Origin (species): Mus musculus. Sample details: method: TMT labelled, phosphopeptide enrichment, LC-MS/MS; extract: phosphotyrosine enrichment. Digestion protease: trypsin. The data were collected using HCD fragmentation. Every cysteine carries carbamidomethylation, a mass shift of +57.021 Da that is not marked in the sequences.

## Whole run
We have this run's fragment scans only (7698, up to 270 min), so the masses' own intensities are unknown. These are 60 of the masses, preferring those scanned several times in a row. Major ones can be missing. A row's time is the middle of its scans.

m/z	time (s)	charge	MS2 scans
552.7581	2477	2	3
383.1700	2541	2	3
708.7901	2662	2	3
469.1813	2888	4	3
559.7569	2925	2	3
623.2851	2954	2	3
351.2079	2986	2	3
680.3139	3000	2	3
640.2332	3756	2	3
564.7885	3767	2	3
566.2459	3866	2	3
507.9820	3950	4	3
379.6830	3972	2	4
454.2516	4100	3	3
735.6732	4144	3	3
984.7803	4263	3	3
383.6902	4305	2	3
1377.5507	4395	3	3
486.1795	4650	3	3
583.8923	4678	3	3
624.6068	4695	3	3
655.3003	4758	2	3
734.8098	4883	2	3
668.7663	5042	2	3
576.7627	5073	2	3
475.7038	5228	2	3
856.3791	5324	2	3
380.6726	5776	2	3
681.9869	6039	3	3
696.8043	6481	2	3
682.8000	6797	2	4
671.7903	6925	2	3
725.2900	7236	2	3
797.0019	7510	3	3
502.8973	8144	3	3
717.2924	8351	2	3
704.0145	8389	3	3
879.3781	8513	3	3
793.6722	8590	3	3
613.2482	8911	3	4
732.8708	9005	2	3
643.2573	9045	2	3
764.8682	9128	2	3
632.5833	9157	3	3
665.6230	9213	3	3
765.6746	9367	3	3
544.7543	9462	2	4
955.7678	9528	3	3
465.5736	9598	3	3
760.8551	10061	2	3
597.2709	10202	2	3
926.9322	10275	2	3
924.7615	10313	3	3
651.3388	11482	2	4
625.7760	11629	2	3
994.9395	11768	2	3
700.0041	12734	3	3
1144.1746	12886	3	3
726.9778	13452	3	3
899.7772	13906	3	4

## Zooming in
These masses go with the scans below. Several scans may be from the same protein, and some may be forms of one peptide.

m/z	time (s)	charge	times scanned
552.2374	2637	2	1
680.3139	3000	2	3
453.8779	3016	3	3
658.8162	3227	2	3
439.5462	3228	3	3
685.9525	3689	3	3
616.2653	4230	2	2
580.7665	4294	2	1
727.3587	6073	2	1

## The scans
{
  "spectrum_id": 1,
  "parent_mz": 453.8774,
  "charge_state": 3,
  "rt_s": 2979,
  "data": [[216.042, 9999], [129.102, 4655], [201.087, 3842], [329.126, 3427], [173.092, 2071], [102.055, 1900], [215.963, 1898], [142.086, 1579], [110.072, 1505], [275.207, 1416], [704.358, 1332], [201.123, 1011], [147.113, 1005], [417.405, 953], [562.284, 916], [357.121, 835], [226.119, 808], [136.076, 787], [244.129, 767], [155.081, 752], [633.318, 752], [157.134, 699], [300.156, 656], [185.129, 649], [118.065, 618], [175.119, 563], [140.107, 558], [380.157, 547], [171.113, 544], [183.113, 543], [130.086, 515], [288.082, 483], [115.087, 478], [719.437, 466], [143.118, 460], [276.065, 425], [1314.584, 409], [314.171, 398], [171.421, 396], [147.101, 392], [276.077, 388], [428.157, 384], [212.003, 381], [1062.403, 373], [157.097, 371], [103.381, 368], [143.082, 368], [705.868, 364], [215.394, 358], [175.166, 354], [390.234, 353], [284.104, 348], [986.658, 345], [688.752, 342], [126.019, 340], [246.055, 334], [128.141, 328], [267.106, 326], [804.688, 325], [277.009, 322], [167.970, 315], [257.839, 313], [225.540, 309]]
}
Fragment assignments:
y1 +K	147.113
y2 +K	275.207
y3 +D	390.234
y5 +GD	562.284
y6 +A	633.318
y7 +A	704.358
b2 +Y(+79.97)L	357.121
b3 +A	428.157
y1-H2O	129.102
y1-NH3	130.086
y4-H2O²⁺	244.129
a1	216.042
a2	329.126
int(GDD)	288.082
int(AEV)	300.156
int(LAE)	314.171
imm(E)	102.055
imm(Y)	136.076
Proposed sequence: Y(+79.97)LAEVAAGDDKK
Posterior probability: 99%
From: 14-3-3 protein zeta/delta (Ywhaz, P63101)

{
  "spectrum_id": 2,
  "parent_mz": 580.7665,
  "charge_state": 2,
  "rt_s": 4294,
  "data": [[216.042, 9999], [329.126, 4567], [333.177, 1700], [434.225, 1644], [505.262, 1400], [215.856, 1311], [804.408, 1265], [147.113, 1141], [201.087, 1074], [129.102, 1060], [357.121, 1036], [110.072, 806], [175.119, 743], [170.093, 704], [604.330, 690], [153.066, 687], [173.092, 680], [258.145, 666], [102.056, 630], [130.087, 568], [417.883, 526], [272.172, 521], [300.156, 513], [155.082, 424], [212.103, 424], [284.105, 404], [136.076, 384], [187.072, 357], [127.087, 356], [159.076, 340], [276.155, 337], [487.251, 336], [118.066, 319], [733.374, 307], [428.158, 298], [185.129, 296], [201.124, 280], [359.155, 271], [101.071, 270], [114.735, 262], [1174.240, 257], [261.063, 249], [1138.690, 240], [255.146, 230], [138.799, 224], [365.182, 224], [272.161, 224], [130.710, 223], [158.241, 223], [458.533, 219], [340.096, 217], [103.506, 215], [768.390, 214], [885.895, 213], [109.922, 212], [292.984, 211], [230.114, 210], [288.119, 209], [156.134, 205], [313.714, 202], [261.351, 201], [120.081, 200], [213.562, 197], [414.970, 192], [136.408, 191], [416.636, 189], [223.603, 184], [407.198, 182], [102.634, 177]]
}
Fragment assignments:
y1 +K	147.113
y2 +E	276.155
y3 +G	333.177
y4 +T	434.225
y5 +A	505.262
y6 +V	604.330
y7 +E	733.374
y8 +A	804.408
b2 +Y(+79.97)L	357.121
b3 +A	428.158
y1-H2O	129.102
y1-NH3	130.087
y2-H2O	258.145
y5-H2O	487.251
a1	216.042
a2	329.126
int(AT-H2O)	155.082
int(TG)	159.076
int(AT)	173.092
int(LA)	185.129
int(GE)	187.072
int(AE)	201.087
int(ATG-H2O)	212.103
int(ATG)	230.114
int(VAT)	272.161
int(TGE)	288.119
int(AEV)	300.156
int(ATGE)	359.155
imm(E)	102.056
imm(Y)	136.076
Proposed sequence: Y(+79.97)LAEVATGEK
Posterior probability: 99%
From: 14-3-3 protein gamma (Ywhag, P61982)

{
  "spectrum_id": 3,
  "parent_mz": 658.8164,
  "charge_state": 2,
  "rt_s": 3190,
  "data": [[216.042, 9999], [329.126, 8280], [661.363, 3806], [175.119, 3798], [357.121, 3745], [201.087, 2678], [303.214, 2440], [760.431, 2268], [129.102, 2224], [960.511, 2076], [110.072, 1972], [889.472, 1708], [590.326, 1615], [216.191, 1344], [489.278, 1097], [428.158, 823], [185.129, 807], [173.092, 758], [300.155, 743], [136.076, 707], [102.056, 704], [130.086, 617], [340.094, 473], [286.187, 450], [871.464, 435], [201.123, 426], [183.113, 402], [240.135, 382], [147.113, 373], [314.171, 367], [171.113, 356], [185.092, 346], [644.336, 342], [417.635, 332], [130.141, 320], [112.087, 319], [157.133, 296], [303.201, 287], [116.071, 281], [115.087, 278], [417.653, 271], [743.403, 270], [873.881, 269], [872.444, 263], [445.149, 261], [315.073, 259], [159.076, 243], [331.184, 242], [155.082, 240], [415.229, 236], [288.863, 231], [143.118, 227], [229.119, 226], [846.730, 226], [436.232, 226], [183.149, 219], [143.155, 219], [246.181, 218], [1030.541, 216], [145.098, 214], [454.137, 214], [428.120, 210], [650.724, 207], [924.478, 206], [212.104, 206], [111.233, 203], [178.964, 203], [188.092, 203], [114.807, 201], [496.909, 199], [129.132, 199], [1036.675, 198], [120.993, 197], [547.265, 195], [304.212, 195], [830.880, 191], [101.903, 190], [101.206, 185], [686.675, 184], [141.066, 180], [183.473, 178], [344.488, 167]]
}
Relative to scan 2, the neutral mass is about 156.10 Da heavier. The peaks in common include that scan's b2 and b3. Shifted by that mass: scan 2's y1 to 303.214 (y2 here), y3 to 489.278 (y4 here), y4 to 590.326 (y5 here), y5 to 661.363 (y6 here), y6 to 760.431 (y7 here).
Fragment assignments:
y1 +R	175.119
y2 +K	303.214
y4 +GE	489.278
y5 +T	590.326
y6 +A	661.363
y6²⁺	331.184
y7 +V	760.431
y8 +E	889.472
y9 +A	960.511
b2 +Y(+79.97)L	357.121
b3 +A	428.158
y2-NH3	286.187
y3-NH3	415.229
y6-NH3	644.336
y7-NH3	743.403
y8-H2O	871.464
y8-NH3	872.444
y8-H2O²⁺	436.232
a1	216.042
a2	329.126
int(TG-H2O)	141.066
int(VA-CO)	143.118
int(AT-CO)	145.098
int(AT-H2O)	155.082
int(LA-CO)	157.133
int(TG)	159.076
int(VA)	171.113
int(AT)	173.092
int(LA)	185.129
int(AE)	201.087
int(EV-CO)	201.123
int(EV)	229.119
int(AEV)	300.155
int(LAE)	314.171
imm(E)	102.056
imm(R-NH3)	112.087
imm(Y)	136.076
Proposed sequence: Y(+79.97)LAEVATGEKR
Posterior probability: 95%
From: 14-3-3 protein gamma (Ywhag, P61982)

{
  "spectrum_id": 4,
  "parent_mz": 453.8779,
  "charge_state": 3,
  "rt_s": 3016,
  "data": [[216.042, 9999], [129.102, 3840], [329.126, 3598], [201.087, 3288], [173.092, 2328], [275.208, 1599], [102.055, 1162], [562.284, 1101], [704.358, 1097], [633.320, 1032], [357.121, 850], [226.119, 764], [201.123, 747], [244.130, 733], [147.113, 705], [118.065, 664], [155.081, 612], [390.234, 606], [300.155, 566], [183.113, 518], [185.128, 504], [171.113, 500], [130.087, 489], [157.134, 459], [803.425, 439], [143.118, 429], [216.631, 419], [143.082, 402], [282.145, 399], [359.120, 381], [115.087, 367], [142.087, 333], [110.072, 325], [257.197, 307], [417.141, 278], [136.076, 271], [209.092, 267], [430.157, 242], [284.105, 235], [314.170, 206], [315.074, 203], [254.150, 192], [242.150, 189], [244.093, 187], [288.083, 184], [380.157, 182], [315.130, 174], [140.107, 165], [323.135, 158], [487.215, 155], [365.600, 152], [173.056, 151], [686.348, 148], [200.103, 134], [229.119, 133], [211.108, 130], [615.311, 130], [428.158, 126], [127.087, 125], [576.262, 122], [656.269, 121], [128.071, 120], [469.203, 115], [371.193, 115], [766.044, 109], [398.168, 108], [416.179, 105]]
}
The same precursor as scan 1. Recurring here: scan 1's b2, b3, y1, y2, y3, y5, y6 and y7.
Fragment assignments:
y1 +K	147.113
y2 +K	275.208
y3 +D	390.234
y5 +GD	562.284
y6 +A	633.320
y7 +A	704.358
y8 +V	803.425
b2 +Y(+79.97)L	357.121
b3 +A	428.158
b5 +EV	656.269
y1-H2O	129.102
y1-NH3	130.087
y2-H2O	257.197
y4-H2O²⁺	244.130
y6-H2O	615.311
y7-H2O	686.348
a1	216.042
a2	329.126
int(AA-CO)	115.087
int(AA)	143.082
int(VA-CO)	143.118
int(LA-CO)	157.134
int(VA)	171.113
int(GD)	173.056
int(AE-CO)	173.092
int(LA)	185.128
int(AAG)	200.103
int(AE)	201.087
int(EV-CO)	201.123
int(EV-H2O)	211.108
int(EV)	229.119
int(VAA)	242.150
int(AGD)	244.093
int(AEV-H2O)	282.145
int(GDD)	288.083
int(AEV)	300.155
int(LAE)	314.170
int(AAGD)	315.130
int(AGDD)	359.120
int(AEVA)	371.193
int(GDDK)	416.179
imm(E)	102.055
imm(Y)	136.076
Proposed sequence: Y(+79.97)LAEVAAGDDKK
Posterior probability: 99%
From: 14-3-3 protein zeta/delta (Ywhaz, P63101)

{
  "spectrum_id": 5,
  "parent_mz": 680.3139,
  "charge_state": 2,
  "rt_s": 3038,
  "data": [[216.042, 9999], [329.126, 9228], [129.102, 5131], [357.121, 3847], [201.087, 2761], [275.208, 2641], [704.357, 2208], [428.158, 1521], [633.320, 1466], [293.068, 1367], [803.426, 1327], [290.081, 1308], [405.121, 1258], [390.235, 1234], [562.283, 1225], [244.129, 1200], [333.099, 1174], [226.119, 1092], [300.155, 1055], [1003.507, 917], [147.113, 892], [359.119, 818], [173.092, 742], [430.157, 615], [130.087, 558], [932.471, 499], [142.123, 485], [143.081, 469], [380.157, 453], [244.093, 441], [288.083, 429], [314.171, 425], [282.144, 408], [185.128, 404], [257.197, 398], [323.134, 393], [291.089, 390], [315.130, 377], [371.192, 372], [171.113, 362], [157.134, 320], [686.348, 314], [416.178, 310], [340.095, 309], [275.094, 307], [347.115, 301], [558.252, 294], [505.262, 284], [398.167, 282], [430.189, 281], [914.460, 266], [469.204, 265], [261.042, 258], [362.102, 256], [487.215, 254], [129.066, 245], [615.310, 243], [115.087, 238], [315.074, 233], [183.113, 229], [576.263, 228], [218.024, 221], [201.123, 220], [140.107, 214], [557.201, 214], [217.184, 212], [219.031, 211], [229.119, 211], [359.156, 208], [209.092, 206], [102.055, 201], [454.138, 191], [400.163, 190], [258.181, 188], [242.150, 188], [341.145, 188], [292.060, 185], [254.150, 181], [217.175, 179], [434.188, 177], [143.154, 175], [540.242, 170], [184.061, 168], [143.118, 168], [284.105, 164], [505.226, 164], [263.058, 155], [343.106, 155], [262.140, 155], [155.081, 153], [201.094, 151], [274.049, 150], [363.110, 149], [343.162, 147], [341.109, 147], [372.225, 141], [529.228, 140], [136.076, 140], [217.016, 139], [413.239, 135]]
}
Same neutral mass as scan 4, in a different charge state and at about the same time. The peaks in common include scan 4's b3, y1, y2, y3, y5, y6, y7 and y8.
Fragment assignments:
y1 +K	147.113
y2 +K	275.208
y3 +D	390.235
y4 +D	505.262
y5 +G	562.283
y6 +A	633.320
y7 +A	704.357
y8 +V	803.426
y9 +E	932.471
y10 +A	1003.507
b2 +Y(+79.97)L	357.121
b3 +A	428.158
b4 +E	557.201
y1-H2O	129.102
y1-NH3	130.087
y2-H2O	257.197
y2-NH3	258.181
y3-H2O	372.225
y6-H2O	615.310
y7-H2O	686.348
y9-H2O	914.460
a1	216.042
a2	329.126
a3	400.163
int(AA-CO)	115.087
int(AG)	129.066
int(AA)	143.081
int(VA-CO)	143.118
int(LA-CO)	157.134
int(VA)	171.113
int(AE-CO)	173.092
int(LA)	185.128
int(AE)	201.087
int(EV-CO)	201.123
int(EV)	229.119
int(VAA)	242.150
int(AGD)	244.093
int(DK)	244.129
int(AEV-H2O)	282.144
int(GDD)	288.083
int(AEV)	300.155
int(LAE)	314.171
int(AAGD)	315.130
int(AGDD)	359.119
int(DDK)	359.156
int(AEVA)	371.192
int(LAEV)	413.239
int(GDDK)	416.178
imm(E)	102.055
imm(Y)	136.076
Proposed sequence: Y(+79.97)LAEVAAGDDKK
Posterior probability: 95%
From: 14-3-3 protein zeta/delta (Ywhaz, P63101)

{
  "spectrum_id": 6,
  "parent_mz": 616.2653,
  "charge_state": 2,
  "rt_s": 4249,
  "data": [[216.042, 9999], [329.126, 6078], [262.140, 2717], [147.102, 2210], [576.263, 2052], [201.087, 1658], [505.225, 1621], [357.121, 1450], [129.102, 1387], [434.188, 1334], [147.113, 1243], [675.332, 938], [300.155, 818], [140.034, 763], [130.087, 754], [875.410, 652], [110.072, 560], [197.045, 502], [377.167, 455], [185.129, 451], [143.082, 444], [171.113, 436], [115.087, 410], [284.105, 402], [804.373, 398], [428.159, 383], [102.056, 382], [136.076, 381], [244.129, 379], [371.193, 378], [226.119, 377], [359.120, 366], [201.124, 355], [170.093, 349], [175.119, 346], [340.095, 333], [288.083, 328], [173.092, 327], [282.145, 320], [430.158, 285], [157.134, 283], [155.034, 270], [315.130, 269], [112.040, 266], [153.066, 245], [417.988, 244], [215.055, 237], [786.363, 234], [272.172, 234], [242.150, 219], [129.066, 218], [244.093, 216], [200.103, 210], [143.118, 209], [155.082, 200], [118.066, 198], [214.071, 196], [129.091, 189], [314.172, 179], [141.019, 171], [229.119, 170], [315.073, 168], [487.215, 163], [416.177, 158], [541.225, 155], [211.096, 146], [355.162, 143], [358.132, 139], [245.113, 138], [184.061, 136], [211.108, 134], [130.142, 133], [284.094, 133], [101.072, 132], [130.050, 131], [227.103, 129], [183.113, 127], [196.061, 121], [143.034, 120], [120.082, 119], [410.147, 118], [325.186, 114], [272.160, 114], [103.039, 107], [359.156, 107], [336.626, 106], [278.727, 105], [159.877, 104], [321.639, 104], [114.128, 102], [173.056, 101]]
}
Relative to scan 1, this peptide measures about 128.09 Da lighter. The peaks in common include that scan's b2, b3 and y1. Shifted by that mass: scan 1's y3 to 262.140 (y2 here), y5 to 434.188 (y4 here), y6 to 505.225 (y5 here), y7 to 576.263 (y6 here).
Fragment assignments:
y1 +K	147.113
y2 +D	262.140
y3 +D	377.167
y4 +G	434.188
y5 +A	505.225
y6 +A	576.263
y7 +V	675.332
y8 +E	804.373
y9 +A	875.410
b2 +Y(+79.97)L	357.121
b3 +A	428.159
y1-H2O	129.102
y1-NH3	130.087
y2-H2O	244.129
y2-NH3	245.113
y3-H2O	359.156
y4-H2O	416.177
y5-H2O	487.215
y8-H2O	786.363
b3-H2O	410.147
a1	216.042
a2	329.126
int(AG-CO)	101.072
int(AA-CO)	115.087
int(AG)	129.066
int(AA)	143.082
int(VA-CO)	143.118
int(LA-CO)	157.134
int(VA)	171.113
int(GD)	173.056
int(AE-CO)	173.092
int(LA)	185.129
int(AAG)	200.103
int(AE)	201.087
int(EV-CO)	201.124
int(EV-H2O)	211.108
int(EV)	229.119
int(VAA)	242.150
int(AGD)	244.093
int(AEV-H2O)	282.145
int(GDD)	288.083
int(AEV)	300.155
int(LAE)	314.172
int(AAGD)	315.130
int(AGDD)	359.120
int(AEVA)	371.193
imm(E)	102.056
imm(Y)	136.076
Proposed sequence: Y(+79.97)LAEVAAGDDK
Posterior probability: 99%
From: 14-3-3 protein zeta/delta (Ywhaz, P63101)

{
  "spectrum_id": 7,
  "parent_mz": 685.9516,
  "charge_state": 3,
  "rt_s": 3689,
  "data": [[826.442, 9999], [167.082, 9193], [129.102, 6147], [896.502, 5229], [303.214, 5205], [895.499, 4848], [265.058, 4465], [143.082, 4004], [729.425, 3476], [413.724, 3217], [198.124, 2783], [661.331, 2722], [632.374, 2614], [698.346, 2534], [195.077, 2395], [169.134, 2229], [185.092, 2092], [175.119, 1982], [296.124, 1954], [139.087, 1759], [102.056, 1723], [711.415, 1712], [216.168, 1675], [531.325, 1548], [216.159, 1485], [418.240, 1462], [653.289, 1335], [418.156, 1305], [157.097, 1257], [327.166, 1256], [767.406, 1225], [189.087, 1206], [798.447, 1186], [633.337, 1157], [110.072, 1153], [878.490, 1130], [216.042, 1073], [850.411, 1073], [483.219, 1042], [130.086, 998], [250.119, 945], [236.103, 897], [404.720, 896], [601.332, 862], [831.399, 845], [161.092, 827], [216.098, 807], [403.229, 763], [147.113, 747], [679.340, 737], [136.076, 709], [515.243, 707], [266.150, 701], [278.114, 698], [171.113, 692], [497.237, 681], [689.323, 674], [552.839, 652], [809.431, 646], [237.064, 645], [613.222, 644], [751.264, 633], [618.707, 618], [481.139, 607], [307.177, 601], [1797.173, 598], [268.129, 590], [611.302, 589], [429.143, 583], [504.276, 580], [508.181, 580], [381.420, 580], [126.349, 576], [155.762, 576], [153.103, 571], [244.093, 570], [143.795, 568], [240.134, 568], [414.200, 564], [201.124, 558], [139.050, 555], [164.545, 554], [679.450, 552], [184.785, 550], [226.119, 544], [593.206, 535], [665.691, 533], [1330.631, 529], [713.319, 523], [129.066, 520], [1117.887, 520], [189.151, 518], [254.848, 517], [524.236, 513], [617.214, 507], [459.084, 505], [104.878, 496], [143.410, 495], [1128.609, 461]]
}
Fragment assignments:
y1 +K	147.113
y2 +R	303.214
y3 +D	418.240
y4 +L	531.325
y5 +T	632.374
y6 +P	729.425
y8²⁺ +PS(+79.97)	497.237
b2 +TS	189.087
y1-H2O	129.102
y1-NH3	130.086
y6-H2O	711.415
y7-H3PO4	798.447
y8-H3PO4	895.499
b5-H2O	515.243
a2	161.092
parent-H3PO4³⁺	653.289
imm(E)	102.056
y8-H3PO4 13C	896.502
Proposed sequence: TSSKES(+79.97)S(+79.97)PVPS(+79.97)PTLDRK
Posterior probability: 50%
Runners-up: TSS(+79.97)KESS(+79.97)PVPS(+79.97)PTLDRK 35%; TSS(+79.97)KES(+79.97)SPVPS(+79.97)PTLDRK 5%
Same sequence; the site is what is uncertain.
From: Spectrin beta chain, non-erythrocytic 1 (Sptbn1, Q62261)

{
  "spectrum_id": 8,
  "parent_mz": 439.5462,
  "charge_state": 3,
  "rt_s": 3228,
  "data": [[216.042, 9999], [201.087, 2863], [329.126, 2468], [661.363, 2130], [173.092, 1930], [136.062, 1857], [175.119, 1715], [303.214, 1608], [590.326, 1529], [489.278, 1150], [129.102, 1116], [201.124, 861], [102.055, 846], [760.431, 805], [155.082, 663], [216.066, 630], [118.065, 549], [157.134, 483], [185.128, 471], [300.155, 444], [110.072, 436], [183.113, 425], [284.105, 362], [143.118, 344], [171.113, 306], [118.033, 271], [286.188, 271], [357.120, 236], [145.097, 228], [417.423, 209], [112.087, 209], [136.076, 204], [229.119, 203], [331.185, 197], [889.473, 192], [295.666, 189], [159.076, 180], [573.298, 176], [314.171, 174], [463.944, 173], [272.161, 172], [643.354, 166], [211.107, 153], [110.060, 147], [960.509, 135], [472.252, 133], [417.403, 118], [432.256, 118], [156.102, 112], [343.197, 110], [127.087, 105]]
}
Same neutral mass as scan 3, in a different charge state. The peaks in common include scan 3's y2, y4, y5, y6, y6²⁺, y7, y8 and y9.
Fragment assignments:
y1 +R	175.119
y2 +K	303.214
y3 +E	432.256
y4 +G	489.278
y5 +T	590.326
y5²⁺	295.666
y6 +A	661.363
y6²⁺	331.185
y7 +V	760.431
y8 +E	889.473
y9 +A	960.509
b2 +Y(+79.97)L	357.120
y2-NH3	286.188
y4-NH3	472.252
y5-NH3	573.298
y6-H2O	643.354
a1	216.042
a2	329.126
int(VA-CO)	143.118
int(AT-CO)	145.097
int(AT-H2O)	155.082
int(LA-CO)	157.134
int(TG)	159.076
int(VA)	171.113
int(AT)	173.092
int(LA)	185.128
int(AE)	201.087
int(EV-CO)	201.124
int(EV-H2O)	211.107
int(EV)	229.119
int(VAT)	272.161
int(AEV)	300.155
int(LAE)	314.171
imm(E)	102.055
imm(R-NH3)	112.087
imm(Y)	136.076
Proposed sequence: Y(+79.97)LAEVATGEKR
Posterior probability: 98%
From: 14-3-3 protein gamma (Ywhag, P61982)

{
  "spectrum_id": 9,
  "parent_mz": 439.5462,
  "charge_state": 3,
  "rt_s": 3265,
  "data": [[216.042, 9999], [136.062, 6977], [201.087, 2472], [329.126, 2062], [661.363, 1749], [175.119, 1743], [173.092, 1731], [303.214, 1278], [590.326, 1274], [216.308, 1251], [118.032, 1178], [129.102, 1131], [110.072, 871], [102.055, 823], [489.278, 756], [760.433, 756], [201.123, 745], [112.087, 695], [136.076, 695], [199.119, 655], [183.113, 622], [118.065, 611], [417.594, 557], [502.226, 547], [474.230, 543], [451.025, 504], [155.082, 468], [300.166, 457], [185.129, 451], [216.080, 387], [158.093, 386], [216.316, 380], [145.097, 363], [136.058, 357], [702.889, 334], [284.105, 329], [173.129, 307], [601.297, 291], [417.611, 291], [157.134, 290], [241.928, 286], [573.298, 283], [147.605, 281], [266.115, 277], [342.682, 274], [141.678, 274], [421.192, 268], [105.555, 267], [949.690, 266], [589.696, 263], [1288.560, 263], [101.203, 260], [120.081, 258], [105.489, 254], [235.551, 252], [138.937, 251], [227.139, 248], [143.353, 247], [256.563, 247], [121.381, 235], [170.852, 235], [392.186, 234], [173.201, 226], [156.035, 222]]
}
Same precursor as scan 8. The peaks in common include that scan's y1, y2, y4, y5, y6 and y7.
Fragment assignments:
y1 +R	175.119
y2 +K	303.214
y4 +GE	489.278
y5 +T	590.326
y6 +A	661.363
y7 +V	760.433
y1-NH3	158.093
y5-NH3	573.298
a1	216.042
a2	329.126
imm(E)	102.055
imm(R-NH3)	112.087
imm(Y)	136.076
Proposed sequence: Y(+79.97)LAEVATGEKR
Posterior probability: 98%
From: 14-3-3 protein gamma (Ywhag, P61982)

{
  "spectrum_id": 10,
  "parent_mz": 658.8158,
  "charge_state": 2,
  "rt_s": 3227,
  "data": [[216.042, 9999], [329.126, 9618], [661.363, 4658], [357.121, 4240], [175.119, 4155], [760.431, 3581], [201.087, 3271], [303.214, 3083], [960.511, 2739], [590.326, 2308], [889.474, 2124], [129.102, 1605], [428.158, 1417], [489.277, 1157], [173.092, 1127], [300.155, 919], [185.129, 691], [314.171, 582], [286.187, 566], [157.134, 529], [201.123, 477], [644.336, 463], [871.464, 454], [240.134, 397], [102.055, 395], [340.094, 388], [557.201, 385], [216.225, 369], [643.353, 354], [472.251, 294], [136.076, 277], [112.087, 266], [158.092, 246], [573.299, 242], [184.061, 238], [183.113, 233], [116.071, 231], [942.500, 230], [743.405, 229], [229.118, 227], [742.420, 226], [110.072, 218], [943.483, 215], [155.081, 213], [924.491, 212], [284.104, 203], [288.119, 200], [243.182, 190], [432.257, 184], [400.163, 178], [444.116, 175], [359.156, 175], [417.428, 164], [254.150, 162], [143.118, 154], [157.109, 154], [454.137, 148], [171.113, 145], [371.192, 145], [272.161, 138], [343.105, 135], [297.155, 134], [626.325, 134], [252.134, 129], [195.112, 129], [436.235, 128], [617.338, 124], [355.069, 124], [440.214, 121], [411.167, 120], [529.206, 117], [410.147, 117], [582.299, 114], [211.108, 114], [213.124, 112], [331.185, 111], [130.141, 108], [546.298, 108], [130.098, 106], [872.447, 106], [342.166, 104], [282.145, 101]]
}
The same neutral mass as scan 8, in a different charge state and at about the same time. Recurring here: scan 8's y3, y4, y5, y6, y6²⁺, y7, y8 and y9.
Fragment assignments:
y1 +R	175.119
y2 +K	303.214
y3 +E	432.257
y4 +G	489.277
y5 +T	590.326
y6 +A	661.363
y6²⁺	331.185
y7 +V	760.431
y8 +E	889.474
y9 +A	960.511
b2 +Y(+79.97)L	357.121
b3 +A	428.158
b4 +E	557.201
y1-H2O	157.109
y1-NH3	158.092
y2-NH3	286.187
y4-NH3	472.251
y5-NH3	573.299
y6-H2O	643.353
y6-NH3	644.336
y7-H2O	742.420
y7-NH3	743.405
y8-H2O	871.464
y8-NH3	872.447
y8-H2O²⁺	436.235
y9-H2O	942.500
y9-NH3	943.483
b3-H2O	410.147
a1	216.042
a2	329.126
a3	400.163
a4	529.206
int(VA-CO)	143.118
int(AT-H2O)	155.081
int(LA-CO)	157.134
int(VA)	171.113
int(AT)	173.092
int(LA)	185.129
int(AE)	201.087
int(EV-CO)	201.123
int(EV-H2O)	211.108
int(EV)	229.118
int(VAT-H2O)	254.150
int(VAT)	272.161
int(AEV-H2O)	282.145
int(TGE)	288.119
int(AEV)	300.155
int(LAE)	314.171
int(ATGE)	359.156
int(AEVA)	371.192
imm(E)	102.055
imm(R-NH3)	112.087
imm(Y)	136.076
Proposed sequence: Y(+79.97)LAEVATGEKR
Posterior probability: 95%
From: 14-3-3 protein gamma (Ywhag, P61982)

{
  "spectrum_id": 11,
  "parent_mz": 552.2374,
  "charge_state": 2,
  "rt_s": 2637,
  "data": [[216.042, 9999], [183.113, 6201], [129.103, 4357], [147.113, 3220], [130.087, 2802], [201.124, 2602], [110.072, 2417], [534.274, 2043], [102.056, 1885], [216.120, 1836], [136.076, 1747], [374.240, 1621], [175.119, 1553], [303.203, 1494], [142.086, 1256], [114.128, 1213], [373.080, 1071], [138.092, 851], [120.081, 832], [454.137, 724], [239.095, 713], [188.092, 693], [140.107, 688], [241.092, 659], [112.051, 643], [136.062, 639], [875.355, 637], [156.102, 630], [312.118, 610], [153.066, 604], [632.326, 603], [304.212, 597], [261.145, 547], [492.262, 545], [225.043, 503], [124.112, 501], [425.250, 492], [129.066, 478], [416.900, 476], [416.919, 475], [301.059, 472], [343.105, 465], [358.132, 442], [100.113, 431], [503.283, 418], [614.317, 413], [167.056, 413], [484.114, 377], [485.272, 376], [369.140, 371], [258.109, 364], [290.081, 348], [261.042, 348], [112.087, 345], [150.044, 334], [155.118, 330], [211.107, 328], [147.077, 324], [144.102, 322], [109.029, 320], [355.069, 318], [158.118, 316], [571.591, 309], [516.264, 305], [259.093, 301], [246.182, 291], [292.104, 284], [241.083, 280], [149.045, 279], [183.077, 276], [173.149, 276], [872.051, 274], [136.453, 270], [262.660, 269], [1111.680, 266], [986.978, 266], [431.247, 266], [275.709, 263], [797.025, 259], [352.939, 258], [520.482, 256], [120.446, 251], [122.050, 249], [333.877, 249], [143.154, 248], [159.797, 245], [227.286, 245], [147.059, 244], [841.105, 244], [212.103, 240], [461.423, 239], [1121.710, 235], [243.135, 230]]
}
Fragment assignments:
y1 +K	147.113
y2 +V	246.182
y3 +G	303.203
y4 +A	374.240
y5 +E	503.283
y6 +E	632.326
y7 +Y(+79.97)	875.355
y1-H2O	129.103
y1-NH3	130.087
y5-H2O	485.272
y6-H2O	614.317
b2-H2O	211.107
b3-H2O	454.137
a1	102.056
a2	201.124
int(EAG)	258.109
imm(Y)	136.076
imm(Y(ph))	216.042
Proposed sequence: EVY(+79.97)EEAGVK
Posterior probability: 99%
From: Diphosphoinositol polyphosphate phosphohydrolase 2 (Nudt4, Q8R2U6) (or a close relative)

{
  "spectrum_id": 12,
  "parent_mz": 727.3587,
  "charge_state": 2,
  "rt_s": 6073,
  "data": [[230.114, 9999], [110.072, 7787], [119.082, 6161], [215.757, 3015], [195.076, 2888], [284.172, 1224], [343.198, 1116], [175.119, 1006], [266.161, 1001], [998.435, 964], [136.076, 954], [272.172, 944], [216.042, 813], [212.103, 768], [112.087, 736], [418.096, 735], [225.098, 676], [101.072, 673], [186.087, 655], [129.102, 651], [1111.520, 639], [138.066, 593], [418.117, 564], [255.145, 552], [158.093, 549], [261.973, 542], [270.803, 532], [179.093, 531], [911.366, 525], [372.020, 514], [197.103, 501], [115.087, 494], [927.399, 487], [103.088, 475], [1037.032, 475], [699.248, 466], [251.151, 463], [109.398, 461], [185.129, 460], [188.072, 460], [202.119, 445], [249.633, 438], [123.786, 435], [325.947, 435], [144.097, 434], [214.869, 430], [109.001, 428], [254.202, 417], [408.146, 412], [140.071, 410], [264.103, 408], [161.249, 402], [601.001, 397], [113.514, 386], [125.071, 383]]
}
Fragment assignments:
y2 +HK	284.172
y7	927.399
y8 +A	998.435
y9 +L	1111.520
b2 +TQ	230.114
b3 +I	343.198
y1-H2O	129.102
y2-H2O	266.161
b2-H2O	212.103
a2	202.119
int(LA)	185.129
int(LH)	251.151
imm(Q)	101.072
imm(H)	110.072
imm(Y)	136.076
imm(Y(ph))	216.042
Proposed sequence: TQILAASY(+79.97)ELHK
Posterior probability: 85%
From: Spectrin beta chain, non-erythrocytic 1 (Sptbn1, Q62261)

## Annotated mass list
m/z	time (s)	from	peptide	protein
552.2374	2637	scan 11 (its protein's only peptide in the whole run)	EVY(+79.97)EEAGVK	Nudt4 (or a close relative) (rests on one peptide)
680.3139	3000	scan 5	Y(+79.97)LAEVAAGDDKK	Ywhaz
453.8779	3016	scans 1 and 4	Y(+79.97)LAEVAAGDDKK	Ywhaz
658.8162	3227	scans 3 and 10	Y(+79.97)LAEVATGEKR	Ywhag
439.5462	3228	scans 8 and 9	Y(+79.97)LAEVATGEKR	Ywhag
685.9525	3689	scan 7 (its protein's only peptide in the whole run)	TSSKES(+79.97)S(+79.97)PVPS(+79.97)PTLDRK (site uncertain)	Sptbn1 (rests on one peptide)
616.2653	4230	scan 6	Y(+79.97)LAEVAAGDDK	Ywhaz
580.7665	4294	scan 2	Y(+79.97)LAEVATGEK	Ywhag
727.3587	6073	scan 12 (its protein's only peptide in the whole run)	TQILAASY(+79.97)ELHK	Sptbn1 (rests on one peptide)

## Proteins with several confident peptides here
- Scans 1, 4, 5 and 6: 2 peptides of 14-3-3 protein zeta/delta (Ywhaz, P63101). These scans cover residues 128-139 of its 245 residues.
- Scans 2, 3, 8, 9 and 10: 2 peptides of 14-3-3 protein gamma (Ywhag, P61982). These scans cover residues 133-143 of its 247 residues.
- Scans 7 and 12: 2 peptides of Spectrin beta chain, non-erythrocytic 1 (Sptbn1, Q62261). These scans cover residues 1798-1809 and 2158-2174 of its 2363 residues.